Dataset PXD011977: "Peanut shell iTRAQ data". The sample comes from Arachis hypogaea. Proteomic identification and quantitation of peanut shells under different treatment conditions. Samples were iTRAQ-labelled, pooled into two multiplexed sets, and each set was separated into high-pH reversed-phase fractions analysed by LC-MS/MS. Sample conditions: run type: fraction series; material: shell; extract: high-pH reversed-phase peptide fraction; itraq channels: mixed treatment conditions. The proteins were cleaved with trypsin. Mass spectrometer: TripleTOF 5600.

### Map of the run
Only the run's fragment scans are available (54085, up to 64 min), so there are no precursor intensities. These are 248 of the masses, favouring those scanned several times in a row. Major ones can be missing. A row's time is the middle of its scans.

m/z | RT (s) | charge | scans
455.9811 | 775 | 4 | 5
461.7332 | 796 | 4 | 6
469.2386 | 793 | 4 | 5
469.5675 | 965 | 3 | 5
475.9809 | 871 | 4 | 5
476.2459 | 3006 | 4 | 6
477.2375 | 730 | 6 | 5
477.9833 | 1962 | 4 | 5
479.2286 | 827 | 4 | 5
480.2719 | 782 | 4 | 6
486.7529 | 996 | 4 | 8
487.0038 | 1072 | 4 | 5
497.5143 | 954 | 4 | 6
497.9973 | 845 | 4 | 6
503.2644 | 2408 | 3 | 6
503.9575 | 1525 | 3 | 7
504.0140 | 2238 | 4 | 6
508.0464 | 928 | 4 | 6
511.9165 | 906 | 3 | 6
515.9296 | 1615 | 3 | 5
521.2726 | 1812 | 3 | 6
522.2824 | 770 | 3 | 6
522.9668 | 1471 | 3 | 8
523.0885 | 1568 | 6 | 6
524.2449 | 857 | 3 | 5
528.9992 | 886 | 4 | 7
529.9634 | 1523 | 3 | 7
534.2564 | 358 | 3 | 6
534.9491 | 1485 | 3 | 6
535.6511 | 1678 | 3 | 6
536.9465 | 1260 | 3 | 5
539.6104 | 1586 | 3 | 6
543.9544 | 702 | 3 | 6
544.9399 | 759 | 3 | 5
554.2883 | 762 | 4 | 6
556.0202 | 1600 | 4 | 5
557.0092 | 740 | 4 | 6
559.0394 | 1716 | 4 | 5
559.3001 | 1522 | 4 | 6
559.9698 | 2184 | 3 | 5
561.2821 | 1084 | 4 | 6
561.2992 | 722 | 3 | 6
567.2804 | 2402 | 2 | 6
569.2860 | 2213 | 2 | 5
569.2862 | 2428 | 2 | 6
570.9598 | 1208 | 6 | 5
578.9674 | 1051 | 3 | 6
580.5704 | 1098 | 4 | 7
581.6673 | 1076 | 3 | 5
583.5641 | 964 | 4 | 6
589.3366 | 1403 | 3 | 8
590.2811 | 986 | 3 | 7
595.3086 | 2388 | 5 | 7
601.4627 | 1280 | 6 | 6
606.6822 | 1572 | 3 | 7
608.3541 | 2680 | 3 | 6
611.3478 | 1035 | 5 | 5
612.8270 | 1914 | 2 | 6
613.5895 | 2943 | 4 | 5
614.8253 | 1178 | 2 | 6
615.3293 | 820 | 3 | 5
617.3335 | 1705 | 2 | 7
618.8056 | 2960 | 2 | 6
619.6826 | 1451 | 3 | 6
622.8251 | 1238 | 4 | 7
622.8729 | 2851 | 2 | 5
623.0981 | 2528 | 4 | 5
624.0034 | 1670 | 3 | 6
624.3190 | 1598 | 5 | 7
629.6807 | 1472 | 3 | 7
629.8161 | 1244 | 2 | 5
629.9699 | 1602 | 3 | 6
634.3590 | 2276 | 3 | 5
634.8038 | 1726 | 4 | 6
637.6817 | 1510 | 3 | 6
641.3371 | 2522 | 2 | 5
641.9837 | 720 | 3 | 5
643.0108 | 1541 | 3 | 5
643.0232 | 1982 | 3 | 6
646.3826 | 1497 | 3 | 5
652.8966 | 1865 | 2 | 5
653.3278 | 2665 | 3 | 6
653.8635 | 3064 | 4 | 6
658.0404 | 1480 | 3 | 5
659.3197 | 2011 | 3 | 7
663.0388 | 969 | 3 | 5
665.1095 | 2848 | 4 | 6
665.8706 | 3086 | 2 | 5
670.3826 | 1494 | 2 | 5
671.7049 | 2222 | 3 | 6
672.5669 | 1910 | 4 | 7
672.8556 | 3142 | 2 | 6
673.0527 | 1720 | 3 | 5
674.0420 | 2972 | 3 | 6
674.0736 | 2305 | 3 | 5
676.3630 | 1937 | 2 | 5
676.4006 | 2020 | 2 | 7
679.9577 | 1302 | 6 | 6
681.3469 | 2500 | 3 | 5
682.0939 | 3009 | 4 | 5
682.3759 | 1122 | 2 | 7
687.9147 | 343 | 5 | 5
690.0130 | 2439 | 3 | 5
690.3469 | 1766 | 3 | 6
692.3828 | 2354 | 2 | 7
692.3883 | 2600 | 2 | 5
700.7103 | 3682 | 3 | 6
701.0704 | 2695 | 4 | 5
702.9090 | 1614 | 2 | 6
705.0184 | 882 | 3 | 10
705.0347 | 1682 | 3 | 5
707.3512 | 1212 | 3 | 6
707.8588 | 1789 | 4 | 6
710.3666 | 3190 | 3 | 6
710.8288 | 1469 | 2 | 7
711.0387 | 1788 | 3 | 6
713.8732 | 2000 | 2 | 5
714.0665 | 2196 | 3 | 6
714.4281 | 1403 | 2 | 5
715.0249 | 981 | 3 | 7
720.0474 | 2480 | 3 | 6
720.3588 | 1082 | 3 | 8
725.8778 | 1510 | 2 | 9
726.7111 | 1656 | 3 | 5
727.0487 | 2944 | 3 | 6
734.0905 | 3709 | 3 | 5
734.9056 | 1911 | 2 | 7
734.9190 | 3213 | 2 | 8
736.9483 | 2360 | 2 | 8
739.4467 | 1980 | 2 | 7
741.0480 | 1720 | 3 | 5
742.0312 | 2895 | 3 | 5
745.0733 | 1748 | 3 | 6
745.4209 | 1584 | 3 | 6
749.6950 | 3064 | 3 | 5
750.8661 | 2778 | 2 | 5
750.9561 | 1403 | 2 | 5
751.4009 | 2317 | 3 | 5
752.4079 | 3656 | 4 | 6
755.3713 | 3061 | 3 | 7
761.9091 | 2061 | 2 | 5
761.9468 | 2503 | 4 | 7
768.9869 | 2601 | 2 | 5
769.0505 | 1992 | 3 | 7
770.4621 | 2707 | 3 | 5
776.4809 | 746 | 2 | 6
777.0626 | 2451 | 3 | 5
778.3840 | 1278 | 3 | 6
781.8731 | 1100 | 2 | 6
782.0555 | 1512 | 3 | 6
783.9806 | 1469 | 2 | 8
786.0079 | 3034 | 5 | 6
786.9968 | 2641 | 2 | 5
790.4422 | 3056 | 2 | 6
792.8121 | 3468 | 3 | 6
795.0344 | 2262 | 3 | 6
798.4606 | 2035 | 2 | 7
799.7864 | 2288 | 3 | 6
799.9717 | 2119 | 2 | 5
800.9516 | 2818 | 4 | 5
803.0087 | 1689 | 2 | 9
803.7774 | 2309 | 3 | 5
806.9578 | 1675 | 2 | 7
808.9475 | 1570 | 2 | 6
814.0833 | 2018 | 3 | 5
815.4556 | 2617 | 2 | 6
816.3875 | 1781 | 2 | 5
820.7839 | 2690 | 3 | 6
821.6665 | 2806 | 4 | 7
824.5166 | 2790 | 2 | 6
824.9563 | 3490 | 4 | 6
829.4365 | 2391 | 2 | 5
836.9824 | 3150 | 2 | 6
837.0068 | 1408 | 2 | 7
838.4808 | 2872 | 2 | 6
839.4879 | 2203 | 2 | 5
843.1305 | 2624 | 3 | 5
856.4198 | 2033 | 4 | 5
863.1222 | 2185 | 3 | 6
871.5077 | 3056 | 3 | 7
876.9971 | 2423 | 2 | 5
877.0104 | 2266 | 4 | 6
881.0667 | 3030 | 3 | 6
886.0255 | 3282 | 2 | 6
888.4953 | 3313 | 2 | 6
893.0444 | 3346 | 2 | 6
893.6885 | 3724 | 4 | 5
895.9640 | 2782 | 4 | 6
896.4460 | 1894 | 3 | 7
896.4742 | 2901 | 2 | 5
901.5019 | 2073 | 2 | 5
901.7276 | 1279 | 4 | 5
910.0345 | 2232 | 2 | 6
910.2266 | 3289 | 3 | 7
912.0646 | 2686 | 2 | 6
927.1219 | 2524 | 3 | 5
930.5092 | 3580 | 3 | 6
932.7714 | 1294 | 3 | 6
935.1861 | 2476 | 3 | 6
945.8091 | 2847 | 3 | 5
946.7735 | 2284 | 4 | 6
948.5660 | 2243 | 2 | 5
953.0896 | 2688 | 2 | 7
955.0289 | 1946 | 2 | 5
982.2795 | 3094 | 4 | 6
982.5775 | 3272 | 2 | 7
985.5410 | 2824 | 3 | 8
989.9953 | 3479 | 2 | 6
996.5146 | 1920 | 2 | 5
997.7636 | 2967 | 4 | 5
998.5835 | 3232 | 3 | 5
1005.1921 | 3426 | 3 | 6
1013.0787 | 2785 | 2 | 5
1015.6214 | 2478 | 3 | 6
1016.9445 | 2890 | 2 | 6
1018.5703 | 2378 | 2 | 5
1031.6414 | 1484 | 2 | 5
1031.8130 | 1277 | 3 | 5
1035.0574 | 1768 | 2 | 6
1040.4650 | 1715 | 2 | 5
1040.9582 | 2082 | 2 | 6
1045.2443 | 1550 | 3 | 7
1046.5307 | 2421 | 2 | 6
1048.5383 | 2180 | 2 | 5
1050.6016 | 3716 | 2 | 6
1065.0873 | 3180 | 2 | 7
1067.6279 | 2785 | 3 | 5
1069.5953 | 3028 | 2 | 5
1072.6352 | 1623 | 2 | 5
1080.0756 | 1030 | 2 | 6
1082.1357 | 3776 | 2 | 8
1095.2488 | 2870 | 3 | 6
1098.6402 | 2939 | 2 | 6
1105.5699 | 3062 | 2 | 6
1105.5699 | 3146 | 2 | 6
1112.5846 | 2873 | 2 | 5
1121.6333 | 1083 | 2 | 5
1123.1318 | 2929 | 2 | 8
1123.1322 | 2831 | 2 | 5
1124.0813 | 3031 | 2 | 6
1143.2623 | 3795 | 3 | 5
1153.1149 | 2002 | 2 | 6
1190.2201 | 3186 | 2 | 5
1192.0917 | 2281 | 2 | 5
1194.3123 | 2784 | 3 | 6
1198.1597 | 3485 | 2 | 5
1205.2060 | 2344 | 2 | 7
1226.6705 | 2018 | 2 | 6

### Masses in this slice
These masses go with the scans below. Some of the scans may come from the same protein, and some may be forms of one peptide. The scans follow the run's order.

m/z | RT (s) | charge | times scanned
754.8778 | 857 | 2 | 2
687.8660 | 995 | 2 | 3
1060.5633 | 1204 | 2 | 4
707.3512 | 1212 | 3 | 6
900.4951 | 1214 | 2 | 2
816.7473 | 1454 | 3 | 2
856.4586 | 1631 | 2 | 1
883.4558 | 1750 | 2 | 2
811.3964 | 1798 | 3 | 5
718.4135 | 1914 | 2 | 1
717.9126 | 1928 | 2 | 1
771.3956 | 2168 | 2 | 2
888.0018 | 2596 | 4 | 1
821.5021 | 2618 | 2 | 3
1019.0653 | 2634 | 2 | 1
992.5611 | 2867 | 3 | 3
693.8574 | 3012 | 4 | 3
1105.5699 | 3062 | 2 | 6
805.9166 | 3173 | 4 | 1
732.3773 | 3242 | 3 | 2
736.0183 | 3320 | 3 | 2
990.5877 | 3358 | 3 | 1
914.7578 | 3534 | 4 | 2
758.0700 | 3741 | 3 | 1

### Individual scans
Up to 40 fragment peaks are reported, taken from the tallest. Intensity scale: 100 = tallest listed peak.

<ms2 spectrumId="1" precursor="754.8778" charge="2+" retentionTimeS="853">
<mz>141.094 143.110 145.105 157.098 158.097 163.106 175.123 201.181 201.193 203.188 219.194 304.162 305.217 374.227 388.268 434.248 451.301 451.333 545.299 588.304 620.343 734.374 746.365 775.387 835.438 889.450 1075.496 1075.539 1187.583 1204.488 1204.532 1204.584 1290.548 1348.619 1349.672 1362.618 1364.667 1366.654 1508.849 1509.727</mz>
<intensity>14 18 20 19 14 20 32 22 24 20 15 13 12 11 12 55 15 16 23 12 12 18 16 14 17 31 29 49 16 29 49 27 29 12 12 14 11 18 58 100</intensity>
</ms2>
Plausible peptides: {"(+304.21)-EWNTELQER": "99%"}
Source protein: Nucleoporin NSP1-like C-terminal domain-containing protein (Ahy_A06g030067, A0A445CV67)
Peak identities: 434.248 is b1, 889.450 is y7, 1075.496 is y8, 545.299 is y4, 734.374 is b3, 835.438 is b4, 1187.583 is b7-H2O, 746.365 is precursor-NH3²⁺, 775.387 is y6, 304.162 is y2, 620.343 is b2

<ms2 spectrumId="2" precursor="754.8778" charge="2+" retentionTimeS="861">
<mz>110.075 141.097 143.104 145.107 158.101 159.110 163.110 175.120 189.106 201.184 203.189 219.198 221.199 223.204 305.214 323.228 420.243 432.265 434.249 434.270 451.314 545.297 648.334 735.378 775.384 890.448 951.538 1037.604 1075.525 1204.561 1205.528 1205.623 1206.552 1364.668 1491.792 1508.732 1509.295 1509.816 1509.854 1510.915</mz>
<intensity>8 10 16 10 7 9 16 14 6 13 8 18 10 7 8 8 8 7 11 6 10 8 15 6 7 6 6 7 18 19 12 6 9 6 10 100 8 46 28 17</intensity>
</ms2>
Same precursor as scan 1 and at about the same time. Shared peaks include scan 1's b1, y4 and y6.
Plausible peptides: {"(+304.21)-EWNTELQER": "90%"}
Source protein: Nucleoporin NSP1-like C-terminal domain-containing protein (Ahy_A06g030067, A0A445CV67)
Peak identities: 1075.525 is y8, 175.120 is y1, 434.249 is b1, 545.297 is y4, 305.214 is cleaved tag, 775.384 is y6, 1205.623 is b7

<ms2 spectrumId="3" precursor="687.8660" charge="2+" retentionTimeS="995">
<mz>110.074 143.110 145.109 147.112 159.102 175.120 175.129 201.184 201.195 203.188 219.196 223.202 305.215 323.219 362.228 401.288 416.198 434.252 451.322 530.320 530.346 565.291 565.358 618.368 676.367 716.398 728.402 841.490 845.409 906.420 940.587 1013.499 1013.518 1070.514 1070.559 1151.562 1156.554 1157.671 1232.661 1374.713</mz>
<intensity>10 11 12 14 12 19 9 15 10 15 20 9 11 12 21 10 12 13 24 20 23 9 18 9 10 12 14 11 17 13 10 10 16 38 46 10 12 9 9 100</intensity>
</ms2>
Plausible peptides: {"(+304.21)-GPAEADELLR": "90%"}
Source protein: Glucose-6-phosphate 1-dehydrogenase (Ahy_A01g003929, A0A445EUJ0)
Peak identities: 362.228 is b1, 530.320 is b3, 175.120 is y1, 1013.518 is y9, 716.398 is y6, 305.215 is cleaved tag, 401.288 is y3

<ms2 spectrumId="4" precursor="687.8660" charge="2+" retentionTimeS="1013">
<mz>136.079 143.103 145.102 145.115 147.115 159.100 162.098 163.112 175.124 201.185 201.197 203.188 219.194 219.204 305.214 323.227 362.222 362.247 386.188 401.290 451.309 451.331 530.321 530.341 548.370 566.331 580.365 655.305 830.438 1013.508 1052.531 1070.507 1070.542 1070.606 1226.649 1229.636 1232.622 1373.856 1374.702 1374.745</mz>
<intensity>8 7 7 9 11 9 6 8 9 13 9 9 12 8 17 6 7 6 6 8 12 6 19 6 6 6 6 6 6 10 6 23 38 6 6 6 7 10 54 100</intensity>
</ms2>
The same precursor as scan 3 and at about the same time. The peaks in common include scan 3's b3, y3 and y9.
Plausible peptides: {"(+304.21)-GPAEADELLR": "90%"}
Source protein: Glucose-6-phosphate 1-dehydrogenase (Ahy_A01g003929, A0A445EUJ0)
Peak identities: 1374.745 is precursor, 530.321 is b3, 305.214 is cleaved tag, 1013.508 is y9, 401.290 is y3

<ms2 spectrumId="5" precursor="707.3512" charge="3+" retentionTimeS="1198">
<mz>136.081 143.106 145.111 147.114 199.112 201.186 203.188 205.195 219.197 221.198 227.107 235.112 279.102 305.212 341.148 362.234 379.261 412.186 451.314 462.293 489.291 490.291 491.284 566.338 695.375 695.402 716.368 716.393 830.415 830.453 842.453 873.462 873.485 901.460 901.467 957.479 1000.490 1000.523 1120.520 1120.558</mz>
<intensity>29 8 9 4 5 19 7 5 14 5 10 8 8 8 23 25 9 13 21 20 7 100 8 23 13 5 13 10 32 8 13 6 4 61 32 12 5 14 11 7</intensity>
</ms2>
Plausible peptides: {"(+304.21)-GQPENAVYDFEDK(+304.21)": "99%"}
Source protein: Serine hydroxymethyltransferase (A0A0A6ZDR9)
Peak identities: 490.291 is b2, 830.415 is b5, 901.467 is b6, 362.234 is b1, 566.338 is y2, 451.314 is y1, 462.293 is a2, 1000.523 is b7, 695.375 is y3, 842.453 is y4, 957.479 is y5, 716.393 is b4, 305.212 is cleaved tag, 1120.558 is y6

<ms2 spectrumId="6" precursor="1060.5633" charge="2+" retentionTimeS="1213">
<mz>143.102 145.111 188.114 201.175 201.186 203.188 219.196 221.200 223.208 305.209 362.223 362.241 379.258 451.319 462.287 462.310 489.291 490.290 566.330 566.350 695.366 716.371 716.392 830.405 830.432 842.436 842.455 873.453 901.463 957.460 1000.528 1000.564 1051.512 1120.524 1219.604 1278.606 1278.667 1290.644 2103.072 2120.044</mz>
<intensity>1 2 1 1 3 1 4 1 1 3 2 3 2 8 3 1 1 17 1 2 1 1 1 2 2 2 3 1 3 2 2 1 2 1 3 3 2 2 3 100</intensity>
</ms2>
The same neutral mass as scan 5, at another charge and at about the same time. Recurring here: that scan's b4, b5, b6, b7, y1, y2, y4 and y5.
Plausible peptides: {"(+304.21)-GQPENAVYDFEDK(+304.21)": "99%"}
Source protein: Serine hydroxymethyltransferase (A0A0A6ZDR9)
Peak identities: 490.290 is b2, 451.319 is y1, 842.455 is y4, 462.287 is a2, 1278.606 is b9, 1219.604 is y7, 362.241 is b1, 901.463 is b6, 305.209 is cleaved tag, 1290.644 is y8, 957.460 is y5, 830.432 is b5, 1000.528 is b7, 566.350 is y2, 1051.512 is precursor-H2O²⁺, 716.392 is b4, 1120.524 is y6

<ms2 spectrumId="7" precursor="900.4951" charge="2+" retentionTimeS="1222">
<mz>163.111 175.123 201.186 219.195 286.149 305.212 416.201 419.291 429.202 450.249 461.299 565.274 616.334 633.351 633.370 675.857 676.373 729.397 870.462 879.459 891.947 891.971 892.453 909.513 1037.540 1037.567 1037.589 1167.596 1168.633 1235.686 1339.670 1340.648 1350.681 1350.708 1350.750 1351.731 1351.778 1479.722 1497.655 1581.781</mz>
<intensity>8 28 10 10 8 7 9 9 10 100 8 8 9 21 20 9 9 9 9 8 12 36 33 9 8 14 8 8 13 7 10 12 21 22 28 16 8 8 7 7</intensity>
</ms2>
Plausible peptides: {"(+304.21)-RGDLYQVVDFQR": "99%"}
Source protein: CN hydrolase domain-containing protein (Ahy_B10g105925, A0A444X977)
Peak identities: 450.249 is y3, 891.971 is precursor-NH3²⁺, 1350.750 is b9, 633.370 is b3, 1037.567 is b6, 1339.670 is y11, 616.334 is b3-NH3, 675.857 is b9²⁺, 909.513 is b5, 1167.596 is y9, 565.274 is y4, 286.149 is y2-NH3, 1235.686 is b8, 305.212 is cleaved tag

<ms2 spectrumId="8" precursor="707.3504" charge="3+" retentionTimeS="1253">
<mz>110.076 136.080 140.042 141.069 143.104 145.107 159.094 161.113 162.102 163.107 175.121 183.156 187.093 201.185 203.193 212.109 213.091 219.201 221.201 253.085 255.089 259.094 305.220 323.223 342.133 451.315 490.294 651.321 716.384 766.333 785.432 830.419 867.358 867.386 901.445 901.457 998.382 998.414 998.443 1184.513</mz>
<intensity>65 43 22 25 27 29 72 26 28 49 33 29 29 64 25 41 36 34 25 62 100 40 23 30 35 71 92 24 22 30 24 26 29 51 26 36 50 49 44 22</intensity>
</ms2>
Same precursor as scan 5. The peaks in common include that scan's b2, b4, b5, b6 and y1.
Plausible peptides: {"(+304.21)-GQPENAVYDFEDK(+304.21)": "90%"}
Source protein: Serine hydroxymethyltransferase (A0A0A6ZDR9)
Peak identities: 490.294 is b2, 451.315 is y1, 901.457 is b6, 830.419 is b5, 716.384 is b4

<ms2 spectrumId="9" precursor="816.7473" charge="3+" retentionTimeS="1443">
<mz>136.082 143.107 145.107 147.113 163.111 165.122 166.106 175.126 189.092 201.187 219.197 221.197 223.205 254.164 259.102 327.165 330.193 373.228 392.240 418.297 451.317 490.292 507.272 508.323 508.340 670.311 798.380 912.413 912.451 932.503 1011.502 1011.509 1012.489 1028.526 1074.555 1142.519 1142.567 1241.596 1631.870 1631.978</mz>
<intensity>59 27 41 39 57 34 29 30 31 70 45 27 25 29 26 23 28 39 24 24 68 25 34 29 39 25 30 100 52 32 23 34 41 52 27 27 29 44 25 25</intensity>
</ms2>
Plausible peptides: {"(+304.21)-SDYQNVMVFQSSSYGK(+304.21)": "99%"}
Source protein: spermidine synthase (Ahy_B03g062735, A0A444ZV98)
Peak identities: 451.317 is y1, 912.451 is b5, 1241.596 is b8, 508.340 is y2, 507.272 is b2, 932.503 is y6, 798.380 is b4, 1142.567 is b7, 392.240 is b1, 1011.502 is b6

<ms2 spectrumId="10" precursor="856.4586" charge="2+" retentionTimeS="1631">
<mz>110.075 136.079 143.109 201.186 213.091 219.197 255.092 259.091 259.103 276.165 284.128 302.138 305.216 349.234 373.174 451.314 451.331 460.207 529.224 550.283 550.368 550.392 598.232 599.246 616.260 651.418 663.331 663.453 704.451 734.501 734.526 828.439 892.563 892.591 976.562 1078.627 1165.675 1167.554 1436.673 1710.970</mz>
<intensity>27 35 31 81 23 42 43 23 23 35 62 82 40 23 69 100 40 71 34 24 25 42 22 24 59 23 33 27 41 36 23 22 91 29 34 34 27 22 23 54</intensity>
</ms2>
Plausible peptides: {"(+42.01)-STAASSSWGTALVK(+304.21)": "99%"}
Source protein: V-ATPase proteolipid subunit C-like domain-containing protein (Ahy_A03g015564, A0A445AHV7)
Peak identities: 451.314 is y1, 302.138 is b3, 460.207 is b5, 373.174 is b4, 284.128 is b3-H2O, 616.260 is b7-H2O, 550.392 is y2, 305.216 is cleaved tag, 734.501 is y4, 529.224 is b6-H2O, 892.591 is y6, 1165.675 is y8, 213.091 is b2-H2O

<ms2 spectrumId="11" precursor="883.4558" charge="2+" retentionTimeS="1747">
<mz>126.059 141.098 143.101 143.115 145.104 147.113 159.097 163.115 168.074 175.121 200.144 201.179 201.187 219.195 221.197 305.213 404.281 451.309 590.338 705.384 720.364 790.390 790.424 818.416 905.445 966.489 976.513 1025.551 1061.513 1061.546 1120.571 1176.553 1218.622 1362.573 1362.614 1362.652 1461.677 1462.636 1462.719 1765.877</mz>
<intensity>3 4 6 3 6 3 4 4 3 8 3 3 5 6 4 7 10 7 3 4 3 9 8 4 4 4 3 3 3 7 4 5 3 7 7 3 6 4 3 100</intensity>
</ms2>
Plausible peptides: {"(+304.21)-VGEDGVDIEMLER": "99%"}
Source protein: Uncharacterized protein (Ahy_A09g041784, A0A445BDR8)
Peak identities: 404.281 is b1, 175.121 is y1, 790.424 is y6, 305.213 is cleaved tag, 1362.614 is y12, 1176.553 is y10, 905.445 is y7, 705.384 is b4, 1061.513 is y9, 1462.719 is b11, 1218.622 is b9, 590.338 is b3

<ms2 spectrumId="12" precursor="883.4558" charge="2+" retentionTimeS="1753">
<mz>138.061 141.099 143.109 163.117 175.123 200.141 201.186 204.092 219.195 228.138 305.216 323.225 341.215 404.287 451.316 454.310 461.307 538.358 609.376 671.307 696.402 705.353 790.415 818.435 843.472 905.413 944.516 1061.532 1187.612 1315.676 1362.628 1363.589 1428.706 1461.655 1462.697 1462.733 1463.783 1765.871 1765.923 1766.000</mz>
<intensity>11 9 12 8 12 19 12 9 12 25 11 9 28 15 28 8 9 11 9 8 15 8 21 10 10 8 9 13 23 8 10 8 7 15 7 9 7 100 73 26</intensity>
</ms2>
Same precursor as scan 11 and at about the same time. The peaks in common include scan 11's b1, b11, y6, y9 and y12.
Plausible peptides: {"(+304.21)-VGEDGVDIEMLER": "90%"}
Source protein: Uncharacterized protein (Ahy_A09g041784, A0A445BDR8)
Peak identities: 790.415 is y6, 404.287 is b1, 1061.532 is y9, 305.216 is cleaved tag, 1362.628 is y12, 461.307 is b2, 1462.733 is b11

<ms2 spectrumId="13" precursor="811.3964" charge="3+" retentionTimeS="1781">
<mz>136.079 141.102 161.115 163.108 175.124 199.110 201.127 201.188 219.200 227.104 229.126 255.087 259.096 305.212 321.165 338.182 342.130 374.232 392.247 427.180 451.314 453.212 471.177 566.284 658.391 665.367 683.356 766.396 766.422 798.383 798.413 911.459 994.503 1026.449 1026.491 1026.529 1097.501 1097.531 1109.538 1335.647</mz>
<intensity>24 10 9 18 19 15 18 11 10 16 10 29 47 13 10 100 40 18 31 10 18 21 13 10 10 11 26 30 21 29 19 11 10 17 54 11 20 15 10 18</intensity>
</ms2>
Plausible peptides: {"(+304.21)-SYQDLDAPEDEVTVIDYR": "99%"}
Source protein: C2H2-type domain-containing protein (Ahy_B08g090203, A0A444XZR6)
Peak identities: 338.182 is y2, 1026.491 is b6, 392.247 is b1, 798.383 is b4, 683.356 is b3, 453.212 is y3, 766.422 is y6, 1335.647 is y11, 227.104 is y3²⁺, 1097.531 is b7, 305.212 is cleaved tag, 665.367 is y5, 911.459 is b5, 566.284 is y4, 1109.538 is y9, 994.503 is y8

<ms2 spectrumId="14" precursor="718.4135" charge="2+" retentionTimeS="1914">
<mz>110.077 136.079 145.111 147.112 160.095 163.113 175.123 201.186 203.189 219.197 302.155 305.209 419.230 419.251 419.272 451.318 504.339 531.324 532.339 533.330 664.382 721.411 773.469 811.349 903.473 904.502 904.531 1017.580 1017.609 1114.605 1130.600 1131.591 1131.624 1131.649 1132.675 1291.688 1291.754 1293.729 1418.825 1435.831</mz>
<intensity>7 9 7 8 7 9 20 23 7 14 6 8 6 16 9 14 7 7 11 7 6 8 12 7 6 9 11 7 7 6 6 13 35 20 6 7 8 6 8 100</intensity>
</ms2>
Plausible peptides: {"(+304.21)-NLMGLAGLSVR picked at isotope +1": "20%", "(+304.21)-NIMLAETALR": "5%"}
Source protein: Ureidoglycolate hydrolase (Ahy_B09g097930, A0A444XQR9), if the peptide is right
Peak identities for the first candidate: 419.251 is b1, 532.339 is b2, 904.531 is b6, 504.339 is a2, 531.324 is y5

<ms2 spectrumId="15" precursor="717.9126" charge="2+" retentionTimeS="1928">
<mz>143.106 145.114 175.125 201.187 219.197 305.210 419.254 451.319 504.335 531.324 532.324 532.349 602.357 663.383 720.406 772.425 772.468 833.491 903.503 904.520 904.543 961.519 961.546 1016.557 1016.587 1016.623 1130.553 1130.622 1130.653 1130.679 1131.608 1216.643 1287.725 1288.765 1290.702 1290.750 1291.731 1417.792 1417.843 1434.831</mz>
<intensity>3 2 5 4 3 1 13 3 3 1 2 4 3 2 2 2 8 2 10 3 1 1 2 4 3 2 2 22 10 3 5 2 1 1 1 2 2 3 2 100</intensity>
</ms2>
Plausible peptides: {"(+304.21)-NLMGLAGLSVR": "99%"}
Source protein: Ureidoglycolate hydrolase (Ahy_B09g097930, A0A444XQR9)
Peak identities: 1434.831 is precursor, 419.254 is b1, 903.503 is y9, 772.468 is y8, 532.349 is b2, 1016.587 is y10, 602.357 is y6, 904.520 is b6, 504.335 is a2, 720.406 is b4, 961.546 is b7, 663.383 is b3, 833.491 is b5, 305.210 is cleaved tag, 531.324 is y5

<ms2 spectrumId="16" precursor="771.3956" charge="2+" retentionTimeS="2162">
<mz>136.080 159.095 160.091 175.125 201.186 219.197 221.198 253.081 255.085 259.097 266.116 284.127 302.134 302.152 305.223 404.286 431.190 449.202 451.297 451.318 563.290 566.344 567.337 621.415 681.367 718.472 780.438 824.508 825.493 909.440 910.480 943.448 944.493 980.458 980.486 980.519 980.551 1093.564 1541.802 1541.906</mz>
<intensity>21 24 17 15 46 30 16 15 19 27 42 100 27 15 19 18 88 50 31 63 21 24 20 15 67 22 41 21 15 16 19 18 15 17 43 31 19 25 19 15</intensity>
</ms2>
Plausible peptides: {"(+42.01)-ASTFIAEVDDK(+304.21)": "99%"}
Source protein: Alpha/beta hydrolase fold-3 domain-containing protein (Ahy_B05g078594, A0A444Z7G1)
Peak identities: 431.190 is b4-H2O, 681.367 is y3, 451.318 is y1, 449.202 is b4, 780.438 is y4, 980.519 is y6, 302.134 is b3, 566.344 is y2, 1541.802 is precursor

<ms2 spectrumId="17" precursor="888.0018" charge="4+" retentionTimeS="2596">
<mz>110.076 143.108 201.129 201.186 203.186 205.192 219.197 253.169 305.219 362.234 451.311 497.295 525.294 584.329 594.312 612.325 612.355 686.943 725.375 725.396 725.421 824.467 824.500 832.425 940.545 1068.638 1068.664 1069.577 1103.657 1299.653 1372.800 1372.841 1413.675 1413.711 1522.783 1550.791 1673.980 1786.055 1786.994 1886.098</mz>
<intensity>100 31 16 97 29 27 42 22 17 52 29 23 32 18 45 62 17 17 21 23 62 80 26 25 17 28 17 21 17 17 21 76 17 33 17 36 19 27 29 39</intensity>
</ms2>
Plausible peptides: {"(+304.21)-GYSLVTSGTENHLVLWDLRPLGLTGNK(+304.21)": "99%"}
Source protein: Serine hydroxymethyltransferase (A0A0A6ZDR9)
Peak identities: 824.467 is b5, 1372.841 is y10, 725.421 is b4, 612.325 is b3, 362.234 is b1, 594.312 is b3-H2O, 1886.098 is y14, 1550.791 is b12, 1413.711 is b11, 525.294 is b2, 451.311 is y1, 1068.638 is y16²⁺, 832.425 is b13²⁺, 497.295 is a2, 1069.577 is b8, 1673.980 is y12, 584.329 is a3, 1299.653 is b10, 1103.657 is y8, 686.943 is y10²⁺

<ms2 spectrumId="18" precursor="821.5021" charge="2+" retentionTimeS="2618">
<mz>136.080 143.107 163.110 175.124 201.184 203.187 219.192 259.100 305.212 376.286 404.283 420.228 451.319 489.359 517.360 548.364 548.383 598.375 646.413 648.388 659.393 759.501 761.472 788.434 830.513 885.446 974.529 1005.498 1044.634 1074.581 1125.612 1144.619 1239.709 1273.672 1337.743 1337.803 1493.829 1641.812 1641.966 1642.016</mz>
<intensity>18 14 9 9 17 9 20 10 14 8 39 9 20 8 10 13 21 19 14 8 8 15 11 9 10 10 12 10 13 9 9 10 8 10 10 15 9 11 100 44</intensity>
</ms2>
Plausible peptides: {"(+304.21)-VIELAVDFK(+304.21)": "99%"}
Source protein: Nudix hydrolase 26 (DS421_19g662460, A0A6B9VE69)
Peak identities: 1642.016 is precursor, 404.283 is b1, 451.319 is y1, 759.501 is b4, 646.413 is b3, 305.212 is cleaved tag, 1044.634 is b7, 830.513 is b5, 517.360 is b2, 376.286 is a1

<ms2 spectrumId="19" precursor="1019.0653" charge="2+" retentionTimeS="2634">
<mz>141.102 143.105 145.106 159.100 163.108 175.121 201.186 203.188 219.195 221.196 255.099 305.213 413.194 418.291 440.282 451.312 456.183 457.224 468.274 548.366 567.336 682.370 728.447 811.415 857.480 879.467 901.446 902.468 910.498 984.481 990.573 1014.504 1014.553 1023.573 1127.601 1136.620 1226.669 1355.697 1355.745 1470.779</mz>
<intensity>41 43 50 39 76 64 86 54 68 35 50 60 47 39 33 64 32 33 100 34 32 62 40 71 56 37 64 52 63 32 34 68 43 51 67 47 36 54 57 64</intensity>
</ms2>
Plausible peptides: {"(+304.21)-YVDEVIIGAPWEVSR": "99%"}
Source protein: Ethanolamine-phosphate cytidylyltransferase (PECT, A0A0R4VP56)
Peak identities: 468.274 is b1, 811.415 is b4, 1127.601 is y10, 175.121 is y1, 901.446 is y8, 1470.779 is y13, 910.498 is b5, 682.370 is b3, 305.213 is cleaved tag, 1355.745 is y12, 1023.573 is b6, 1014.553 is y9, 1226.669 is y11, 440.282 is a1, 567.336 is b2

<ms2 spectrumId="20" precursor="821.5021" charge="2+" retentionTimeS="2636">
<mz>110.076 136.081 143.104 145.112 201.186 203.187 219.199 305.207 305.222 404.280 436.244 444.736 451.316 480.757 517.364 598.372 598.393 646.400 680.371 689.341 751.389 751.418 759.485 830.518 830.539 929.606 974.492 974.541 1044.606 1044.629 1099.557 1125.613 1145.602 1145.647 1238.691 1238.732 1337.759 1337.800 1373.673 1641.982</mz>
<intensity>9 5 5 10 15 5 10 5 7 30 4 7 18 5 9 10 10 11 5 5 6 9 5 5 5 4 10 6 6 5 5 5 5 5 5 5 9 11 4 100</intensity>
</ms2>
The same precursor as scan 18 and at about the same time. The peaks in common include scan 18's b1, b2, b3, b4, b7 and y1.
Plausible peptides: {"(+304.21)-VIELAVDFK(+304.21)": "99%"}
Source protein: Nudix hydrolase 26 (DS421_19g662460, A0A6B9VE69)
Peak identities: 404.280 is b1, 451.316 is y1, 646.400 is b3, 598.393 is y2, 517.364 is b2, 759.485 is b4, 1044.629 is b7, 830.539 is b5, 1238.732 is y8, 929.606 is b6

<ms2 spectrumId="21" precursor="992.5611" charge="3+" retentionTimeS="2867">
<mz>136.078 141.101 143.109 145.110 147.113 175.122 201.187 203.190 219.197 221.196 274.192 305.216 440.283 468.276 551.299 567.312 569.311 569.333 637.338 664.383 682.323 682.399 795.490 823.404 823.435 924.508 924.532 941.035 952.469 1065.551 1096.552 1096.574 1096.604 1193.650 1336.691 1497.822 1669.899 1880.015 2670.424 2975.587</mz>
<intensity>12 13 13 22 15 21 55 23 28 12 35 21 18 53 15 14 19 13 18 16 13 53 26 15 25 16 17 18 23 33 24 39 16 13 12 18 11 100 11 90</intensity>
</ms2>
Plausible peptides: {"(+304.21)-YTLIEGDPLGDK(+304.21)LESVAYEVR": "99%"}
Source protein: Bet v I/Major latex protein domain-containing protein (Ahy_A01g001024, A0A445ELV4)
Peak identities: 1880.015 is y14, 468.276 is b1, 682.399 is b3, 1096.574 is b7, 274.192 is y2, 1065.551 is y9, 795.490 is b4, 823.435 is y7, 952.469 is y8, 175.122 is y1, 637.338 is y5, 440.283 is a1, 924.532 is b5, 1193.650 is b8, 569.333 is b2, 136.078 is immonium Y, 1669.899 is y12

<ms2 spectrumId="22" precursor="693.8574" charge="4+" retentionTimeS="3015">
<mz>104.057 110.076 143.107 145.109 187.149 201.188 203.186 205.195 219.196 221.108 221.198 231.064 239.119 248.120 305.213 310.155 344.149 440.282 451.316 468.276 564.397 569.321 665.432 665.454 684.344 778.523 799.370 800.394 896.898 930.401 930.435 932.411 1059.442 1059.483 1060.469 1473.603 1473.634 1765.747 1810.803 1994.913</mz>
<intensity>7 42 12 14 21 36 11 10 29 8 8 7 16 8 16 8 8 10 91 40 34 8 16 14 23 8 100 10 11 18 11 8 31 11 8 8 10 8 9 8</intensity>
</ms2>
Plausible peptides: {"(+304.21)-YTDDMELDDAVHTAILTLK(+304.21)": "99%"}
Source protein: Proteasome alpha-type subunits domain-containing protein (Ahy_A07g036828, A0A445CH21)
Peak identities: 799.370 is b4, 451.316 is y1, 468.276 is b1, 564.397 is y2, 1059.442 is b6, 684.344 is b3, 930.401 is b5, 665.454 is y3, 896.898 is b13-H2O²⁺, 1473.634 is b10, 440.282 is a1, 1810.803 is b13, 569.321 is b2, 1994.913 is b15, 778.523 is y4, 932.411 is b14-H2O²⁺

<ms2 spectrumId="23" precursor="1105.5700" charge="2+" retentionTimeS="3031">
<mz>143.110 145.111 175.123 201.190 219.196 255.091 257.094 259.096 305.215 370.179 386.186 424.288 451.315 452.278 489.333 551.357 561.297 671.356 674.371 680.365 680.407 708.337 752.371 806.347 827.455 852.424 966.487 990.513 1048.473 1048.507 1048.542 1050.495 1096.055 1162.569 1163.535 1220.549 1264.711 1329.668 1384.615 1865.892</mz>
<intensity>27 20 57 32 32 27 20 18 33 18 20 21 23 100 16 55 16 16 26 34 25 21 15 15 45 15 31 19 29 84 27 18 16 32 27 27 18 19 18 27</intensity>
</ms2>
Plausible peptides: none found

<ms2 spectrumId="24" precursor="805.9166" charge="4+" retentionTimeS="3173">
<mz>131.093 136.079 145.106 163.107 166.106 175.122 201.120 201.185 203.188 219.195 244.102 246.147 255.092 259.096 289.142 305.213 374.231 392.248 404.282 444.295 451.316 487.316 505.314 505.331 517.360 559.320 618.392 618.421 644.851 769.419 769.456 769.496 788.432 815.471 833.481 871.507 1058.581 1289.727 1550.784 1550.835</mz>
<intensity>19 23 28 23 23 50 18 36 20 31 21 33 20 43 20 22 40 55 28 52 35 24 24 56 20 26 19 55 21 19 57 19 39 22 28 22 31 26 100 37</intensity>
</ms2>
Plausible peptides: {"(+304.21)-SIIQSLNSNQGGELDALDGMTPLDAVVR picked at isotope +3": "30%", "(+304.21)-SIIQSLN(+0.98)SNQGGELDALDGMTPLDAVVR picked at isotope +2": "25%", "(+304.21)-SIIQSLNSN(+0.98)QGGELDALDGMTPLDAVVR picked at isotope +2": "20%", "(+304.21)-SIIQ(+0.98)SLNSNQGGELDALDGMTPLDAVVR picked at isotope +2": "10%"}
Either deamidation, or the instrument picked a heavier isotope.
Source protein: Nucleoporin NSP1-like C-terminal domain-containing protein (Ahy_A06g030067, A0A445CV67)
Peak identities for the first candidate: 769.456 is y7, 505.331 is b2, 618.421 is b3, 392.248 is b1, 444.295 is y4, 175.122 is y1, 1058.581 is y10, 559.320 is y5, 487.316 is b2-H2O, 305.213 is cleaved tag

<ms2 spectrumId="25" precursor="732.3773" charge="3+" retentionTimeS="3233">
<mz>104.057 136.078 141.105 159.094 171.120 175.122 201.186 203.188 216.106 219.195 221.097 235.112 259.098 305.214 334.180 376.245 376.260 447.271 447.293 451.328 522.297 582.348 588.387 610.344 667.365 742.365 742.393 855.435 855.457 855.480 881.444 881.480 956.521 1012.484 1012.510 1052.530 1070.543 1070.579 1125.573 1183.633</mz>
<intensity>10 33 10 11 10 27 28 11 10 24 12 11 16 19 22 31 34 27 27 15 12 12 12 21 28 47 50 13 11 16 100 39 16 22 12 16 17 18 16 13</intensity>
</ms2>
Plausible peptides: {"(+304.21)-AAYGVDMLNTIGYIYAR": "99%"}
Source protein: J domain-containing protein (Ahy_B06g085851, A0A444YVX1)
Peak identities: 742.393 is y6, 881.480 is b6, 136.078 is immonium Y, 376.245 is b1, 667.365 is b4, 447.293 is b2, 175.122 is y1, 610.344 is b3, 305.214 is cleaved tag, 1070.579 is y9, 855.480 is y7, 1125.573 is b8, 956.521 is y8, 1183.633 is y10, 582.348 is a3, 522.297 is y4, 1012.510 is b7

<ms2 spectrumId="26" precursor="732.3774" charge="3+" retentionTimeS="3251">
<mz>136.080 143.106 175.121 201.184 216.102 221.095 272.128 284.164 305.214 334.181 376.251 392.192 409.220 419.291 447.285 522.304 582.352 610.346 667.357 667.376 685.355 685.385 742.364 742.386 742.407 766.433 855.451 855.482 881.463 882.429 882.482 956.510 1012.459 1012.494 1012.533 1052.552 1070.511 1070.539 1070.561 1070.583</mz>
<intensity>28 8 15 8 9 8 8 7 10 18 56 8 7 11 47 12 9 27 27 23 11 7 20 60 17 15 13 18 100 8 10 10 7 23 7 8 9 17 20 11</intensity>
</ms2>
The same precursor as scan 25 and at about the same time. Recurring here: scan 25's b6, b7, y1, y4, y6, y7, y8 and y9.
Plausible peptides: {"(+304.21)-AAYGVDMLNTIGYIYAR": "99%"}
Source protein: J domain-containing protein (Ahy_B06g085851, A0A444YVX1)
Peak identities: 881.463 is b6, 742.386 is y6, 376.251 is b1, 447.285 is b2, 610.346 is b3, 1012.494 is b7, 667.376 is b4, 1070.561 is y9, 855.482 is y7, 175.121 is y1, 766.433 is b5, 522.304 is y4, 685.355 is y5, 419.291 is a2, 305.214 is cleaved tag, 956.510 is y8, 582.352 is a3, 392.192 is y3-NH3, 1052.552 is y9-H2O, 409.220 is y3

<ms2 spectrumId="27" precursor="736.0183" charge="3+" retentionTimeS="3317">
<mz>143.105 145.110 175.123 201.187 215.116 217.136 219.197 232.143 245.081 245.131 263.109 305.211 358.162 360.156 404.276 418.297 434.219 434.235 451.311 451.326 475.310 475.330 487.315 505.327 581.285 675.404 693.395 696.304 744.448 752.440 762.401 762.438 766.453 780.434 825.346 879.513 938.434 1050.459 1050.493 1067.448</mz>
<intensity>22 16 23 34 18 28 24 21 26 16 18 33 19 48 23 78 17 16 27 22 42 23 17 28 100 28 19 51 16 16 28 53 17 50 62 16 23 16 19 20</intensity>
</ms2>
Plausible peptides: {"(+304.21)-LSSTSPFDELEDFAMGR": "99%"}
Source protein: J domain-containing protein (Ahy_B08g089232, A0A444XX78)
Peak identities: 581.285 is y5, 418.297 is b1, 825.346 is y7, 762.438 is b5-H2O, 696.304 is y6, 780.434 is b5, 360.156 is internal PFD, 305.211 is cleaved tag, 505.327 is b2, 675.404 is b4-H2O, 938.434 is y8, 232.143 is y2, 693.395 is b4, 358.162 is internal DEL, 215.116 is y2-NH3, 434.219 is y4, 487.315 is b2-H2O, 752.440 is a5, 1050.459 is y9-NH3

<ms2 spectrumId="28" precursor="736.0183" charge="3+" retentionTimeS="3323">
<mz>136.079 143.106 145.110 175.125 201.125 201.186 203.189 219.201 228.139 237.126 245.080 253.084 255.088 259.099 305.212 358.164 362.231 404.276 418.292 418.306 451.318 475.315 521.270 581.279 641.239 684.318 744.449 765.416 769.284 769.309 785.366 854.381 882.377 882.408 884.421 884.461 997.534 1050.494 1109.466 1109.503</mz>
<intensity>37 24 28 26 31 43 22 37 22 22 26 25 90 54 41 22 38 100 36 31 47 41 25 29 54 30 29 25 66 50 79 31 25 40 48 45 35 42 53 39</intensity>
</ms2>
Plausible peptides: {"(+304.21)-LSSTSPFDELEDFAMGR": "60%", "(+304.21)-EEFGYDDGFNYNK(+304.21)": "10%"}
More than one sequence is compatible with the scan.
Source protein: J domain-containing protein (Ahy_B08g089232, A0A444XX78), if the peptide is right
Peak identities for the first candidate: 305.212 is cleaved tag, 418.292 is b1, 581.279 is y5

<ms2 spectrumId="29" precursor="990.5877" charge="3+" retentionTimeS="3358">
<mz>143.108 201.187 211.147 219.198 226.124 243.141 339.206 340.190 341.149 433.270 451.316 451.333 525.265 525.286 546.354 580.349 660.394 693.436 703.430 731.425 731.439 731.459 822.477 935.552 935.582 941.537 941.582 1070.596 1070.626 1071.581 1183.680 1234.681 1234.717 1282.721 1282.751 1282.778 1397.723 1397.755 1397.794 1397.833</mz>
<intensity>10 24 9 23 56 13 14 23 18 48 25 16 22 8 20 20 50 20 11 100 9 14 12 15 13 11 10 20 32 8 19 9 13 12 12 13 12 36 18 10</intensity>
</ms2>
Plausible peptides: {"(+304.21)-QLNAPLELVDPQIADIIELEK(+304.21)": "99%"}
Source protein: Serine hydroxymethyltransferase (Ahy_B03g062877, A0A444ZVK8)
Peak identities: 660.394 is b3, 433.270 is b1, 1070.626 is b7, 451.316 is y1, 525.265 is internal PQIAD, 580.349 is y2, 693.436 is y3, 546.354 is b2, 1183.680 is b8, 1397.794 is b10, 935.582 is y5, 1282.778 is b9, 1234.717 is y8, 822.477 is y4, 941.537 is y14-H2O²⁺, 941.582 is b6, 731.439 is b4

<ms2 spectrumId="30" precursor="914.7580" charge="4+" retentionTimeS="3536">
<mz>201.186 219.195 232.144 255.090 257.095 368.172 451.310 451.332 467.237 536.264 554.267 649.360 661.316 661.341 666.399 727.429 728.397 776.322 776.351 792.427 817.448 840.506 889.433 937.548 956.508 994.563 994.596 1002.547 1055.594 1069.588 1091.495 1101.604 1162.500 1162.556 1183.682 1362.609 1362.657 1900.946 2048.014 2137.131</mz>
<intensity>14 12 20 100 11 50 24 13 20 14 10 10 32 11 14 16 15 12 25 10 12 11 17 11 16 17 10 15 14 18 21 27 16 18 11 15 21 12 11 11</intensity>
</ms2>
Plausible peptides: {"(+304.21)-QSHGIELIASENFTSFAVIEALGSALTNK(+304.21)": "90%"}
Source protein: Serine hydroxymethyltransferase (A0A0A6ZDR9)
Peak identities: 451.310 is y1, 1069.588 is b7, 956.508 is b6, 666.399 is y3, 1900.946 is b15-H2O, 2048.014 is b16-H2O, 937.548 is y6, 994.596 is y7, 792.427 is b12²⁺
Further peaks fit a co-eluting peptide: (+304.21)-AVNIDNAVTLTGVISQIFEK(+304.21), 3+, precursor 914.20. Ions: 727.429 is y3, 840.506 is y4, 1002.547 is b7, 1055.594 is y6

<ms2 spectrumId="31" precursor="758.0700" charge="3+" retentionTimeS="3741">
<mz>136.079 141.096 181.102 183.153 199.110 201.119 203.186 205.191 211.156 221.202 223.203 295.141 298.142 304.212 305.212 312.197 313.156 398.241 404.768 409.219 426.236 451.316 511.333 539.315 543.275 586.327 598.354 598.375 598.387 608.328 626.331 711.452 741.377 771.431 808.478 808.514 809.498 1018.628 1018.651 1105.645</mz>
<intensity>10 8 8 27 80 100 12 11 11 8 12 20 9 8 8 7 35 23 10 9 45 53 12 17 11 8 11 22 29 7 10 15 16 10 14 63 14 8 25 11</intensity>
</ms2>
Plausible peptides: unknown

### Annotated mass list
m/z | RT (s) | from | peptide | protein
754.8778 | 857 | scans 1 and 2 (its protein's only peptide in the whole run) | (+304.21)-EWNTELQER | Nucleoporin NSP1-like C-terminal domain-containing protein (A0A445CV67) (rests on one peptide)
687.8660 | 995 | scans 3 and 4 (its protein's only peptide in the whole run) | (+304.21)-GPAEADELLR | Glucose-6-phosphate 1-dehydrogenase (A0A445EUJ0) (rests on one peptide)
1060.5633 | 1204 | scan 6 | (+304.21)-GQPENAVYDFEDK(+304.21) | Serine hydroxymethyltransferase (A0A0A6ZDR9)
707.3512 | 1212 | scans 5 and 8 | (+304.21)-GQPENAVYDFEDK(+304.21) | Serine hydroxymethyltransferase (A0A0A6ZDR9)
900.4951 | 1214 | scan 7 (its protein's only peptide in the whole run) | (+304.21)-RGDLYQVVDFQR | CN hydrolase domain-containing protein (A0A444X977) (rests on one peptide)
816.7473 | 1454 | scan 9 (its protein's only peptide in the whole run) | (+304.21)-SDYQNVMVFQSSSYGK(+304.21) | spermidine synthase (A0A444ZV98) (rests on one peptide)
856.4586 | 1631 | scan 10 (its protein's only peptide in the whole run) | (+42.01)-STAASSSWGTALVK(+304.21) | V-ATPase proteolipid subunit C-like domain-containing protein (A0A445AHV7) (rests on one peptide)
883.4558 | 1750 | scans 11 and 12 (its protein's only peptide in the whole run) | (+304.21)-VGEDGVDIEMLER | Uncharacterized protein (A0A445BDR8) (rests on one peptide)
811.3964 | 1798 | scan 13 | (+304.21)-SYQDLDAPEDEVTVIDYR | C2H2-type domain-containing protein (A0A444XZR6)
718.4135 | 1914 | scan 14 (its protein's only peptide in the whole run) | (+304.21)-NLMGLAGLSVR picked at isotope +1 (only a guess) | Ureidoglycolate hydrolase (A0A444XQR9), if the peptide is right (rests on one peptide)
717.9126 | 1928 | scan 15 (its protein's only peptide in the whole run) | (+304.21)-NLMGLAGLSVR | Ureidoglycolate hydrolase (A0A444XQR9) (rests on one peptide)
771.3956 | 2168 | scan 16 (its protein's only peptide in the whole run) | (+42.01)-ASTFIAEVDDK(+304.21) | Alpha/beta hydrolase fold-3 domain-containing protein (A0A444Z7G1) (rests on one peptide)
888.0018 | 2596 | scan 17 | (+304.21)-GYSLVTSGTENHLVLWDLRPLGLTGNK(+304.21) | Serine hydroxymethyltransferase (A0A0A6ZDR9)
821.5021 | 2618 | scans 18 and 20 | (+304.21)-VIELAVDFK(+304.21) | Nudix hydrolase 26 (A0A6B9VE69)
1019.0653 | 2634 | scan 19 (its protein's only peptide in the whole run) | (+304.21)-YVDEVIIGAPWEVSR | PECT (rests on one peptide)
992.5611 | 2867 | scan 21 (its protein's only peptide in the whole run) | (+304.21)-YTLIEGDPLGDK(+304.21)LESVAYEVR | Bet v I/Major latex protein domain-containing protein (A0A445ELV4) (rests on one peptide)
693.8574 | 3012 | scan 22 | (+304.21)-YTDDMELDDAVHTAILTLK(+304.21) | Proteasome alpha-type subunits domain-containing protein (A0A445CH21)
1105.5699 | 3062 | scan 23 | not assigned | -
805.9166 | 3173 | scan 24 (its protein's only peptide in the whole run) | (+304.21)-SIIQSLNSNQGGELDALDGMTPLDAVVR picked at isotope +3 (uncertain) | Nucleoporin NSP1-like C-terminal domain-containing protein (A0A445CV67) (rests on one peptide)
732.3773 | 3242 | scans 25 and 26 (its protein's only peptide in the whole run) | (+304.21)-AAYGVDMLNTIGYIYAR | J domain-containing protein (A0A444YVX1) (rests on one peptide)
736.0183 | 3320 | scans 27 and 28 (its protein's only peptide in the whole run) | (+304.21)-LSSTSPFDELEDFAMGR | J domain-containing protein (A0A444XX78) (rests on one peptide)
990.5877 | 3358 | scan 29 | (+304.21)-QLNAPLELVDPQIADIIELEK(+304.21) | Serine hydroxymethyltransferase (A0A444ZVK8)
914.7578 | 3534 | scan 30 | (+304.21)-QSHGIELIASENFTSFAVIEALGSALTNK(+304.21) | Serine hydroxymethyltransferase (A0A0A6ZDR9)
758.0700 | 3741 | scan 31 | not assigned | -

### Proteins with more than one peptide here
- Scans 1, 2 and 24: 2 peptides of Nucleoporin NSP1-like C-terminal domain-containing protein (Ahy_A06g030067, A0A445CV67). These scans cover residues 546-554 and 664-691 of its 736 residues.
- Scans 5, 6, 8, 17 and 30: 3 peptides of Serine hydroxymethyltransferase (A0A0A6ZDR9). These scans cover residues 30-58, 266-278 and 333-359 of its 471 residues.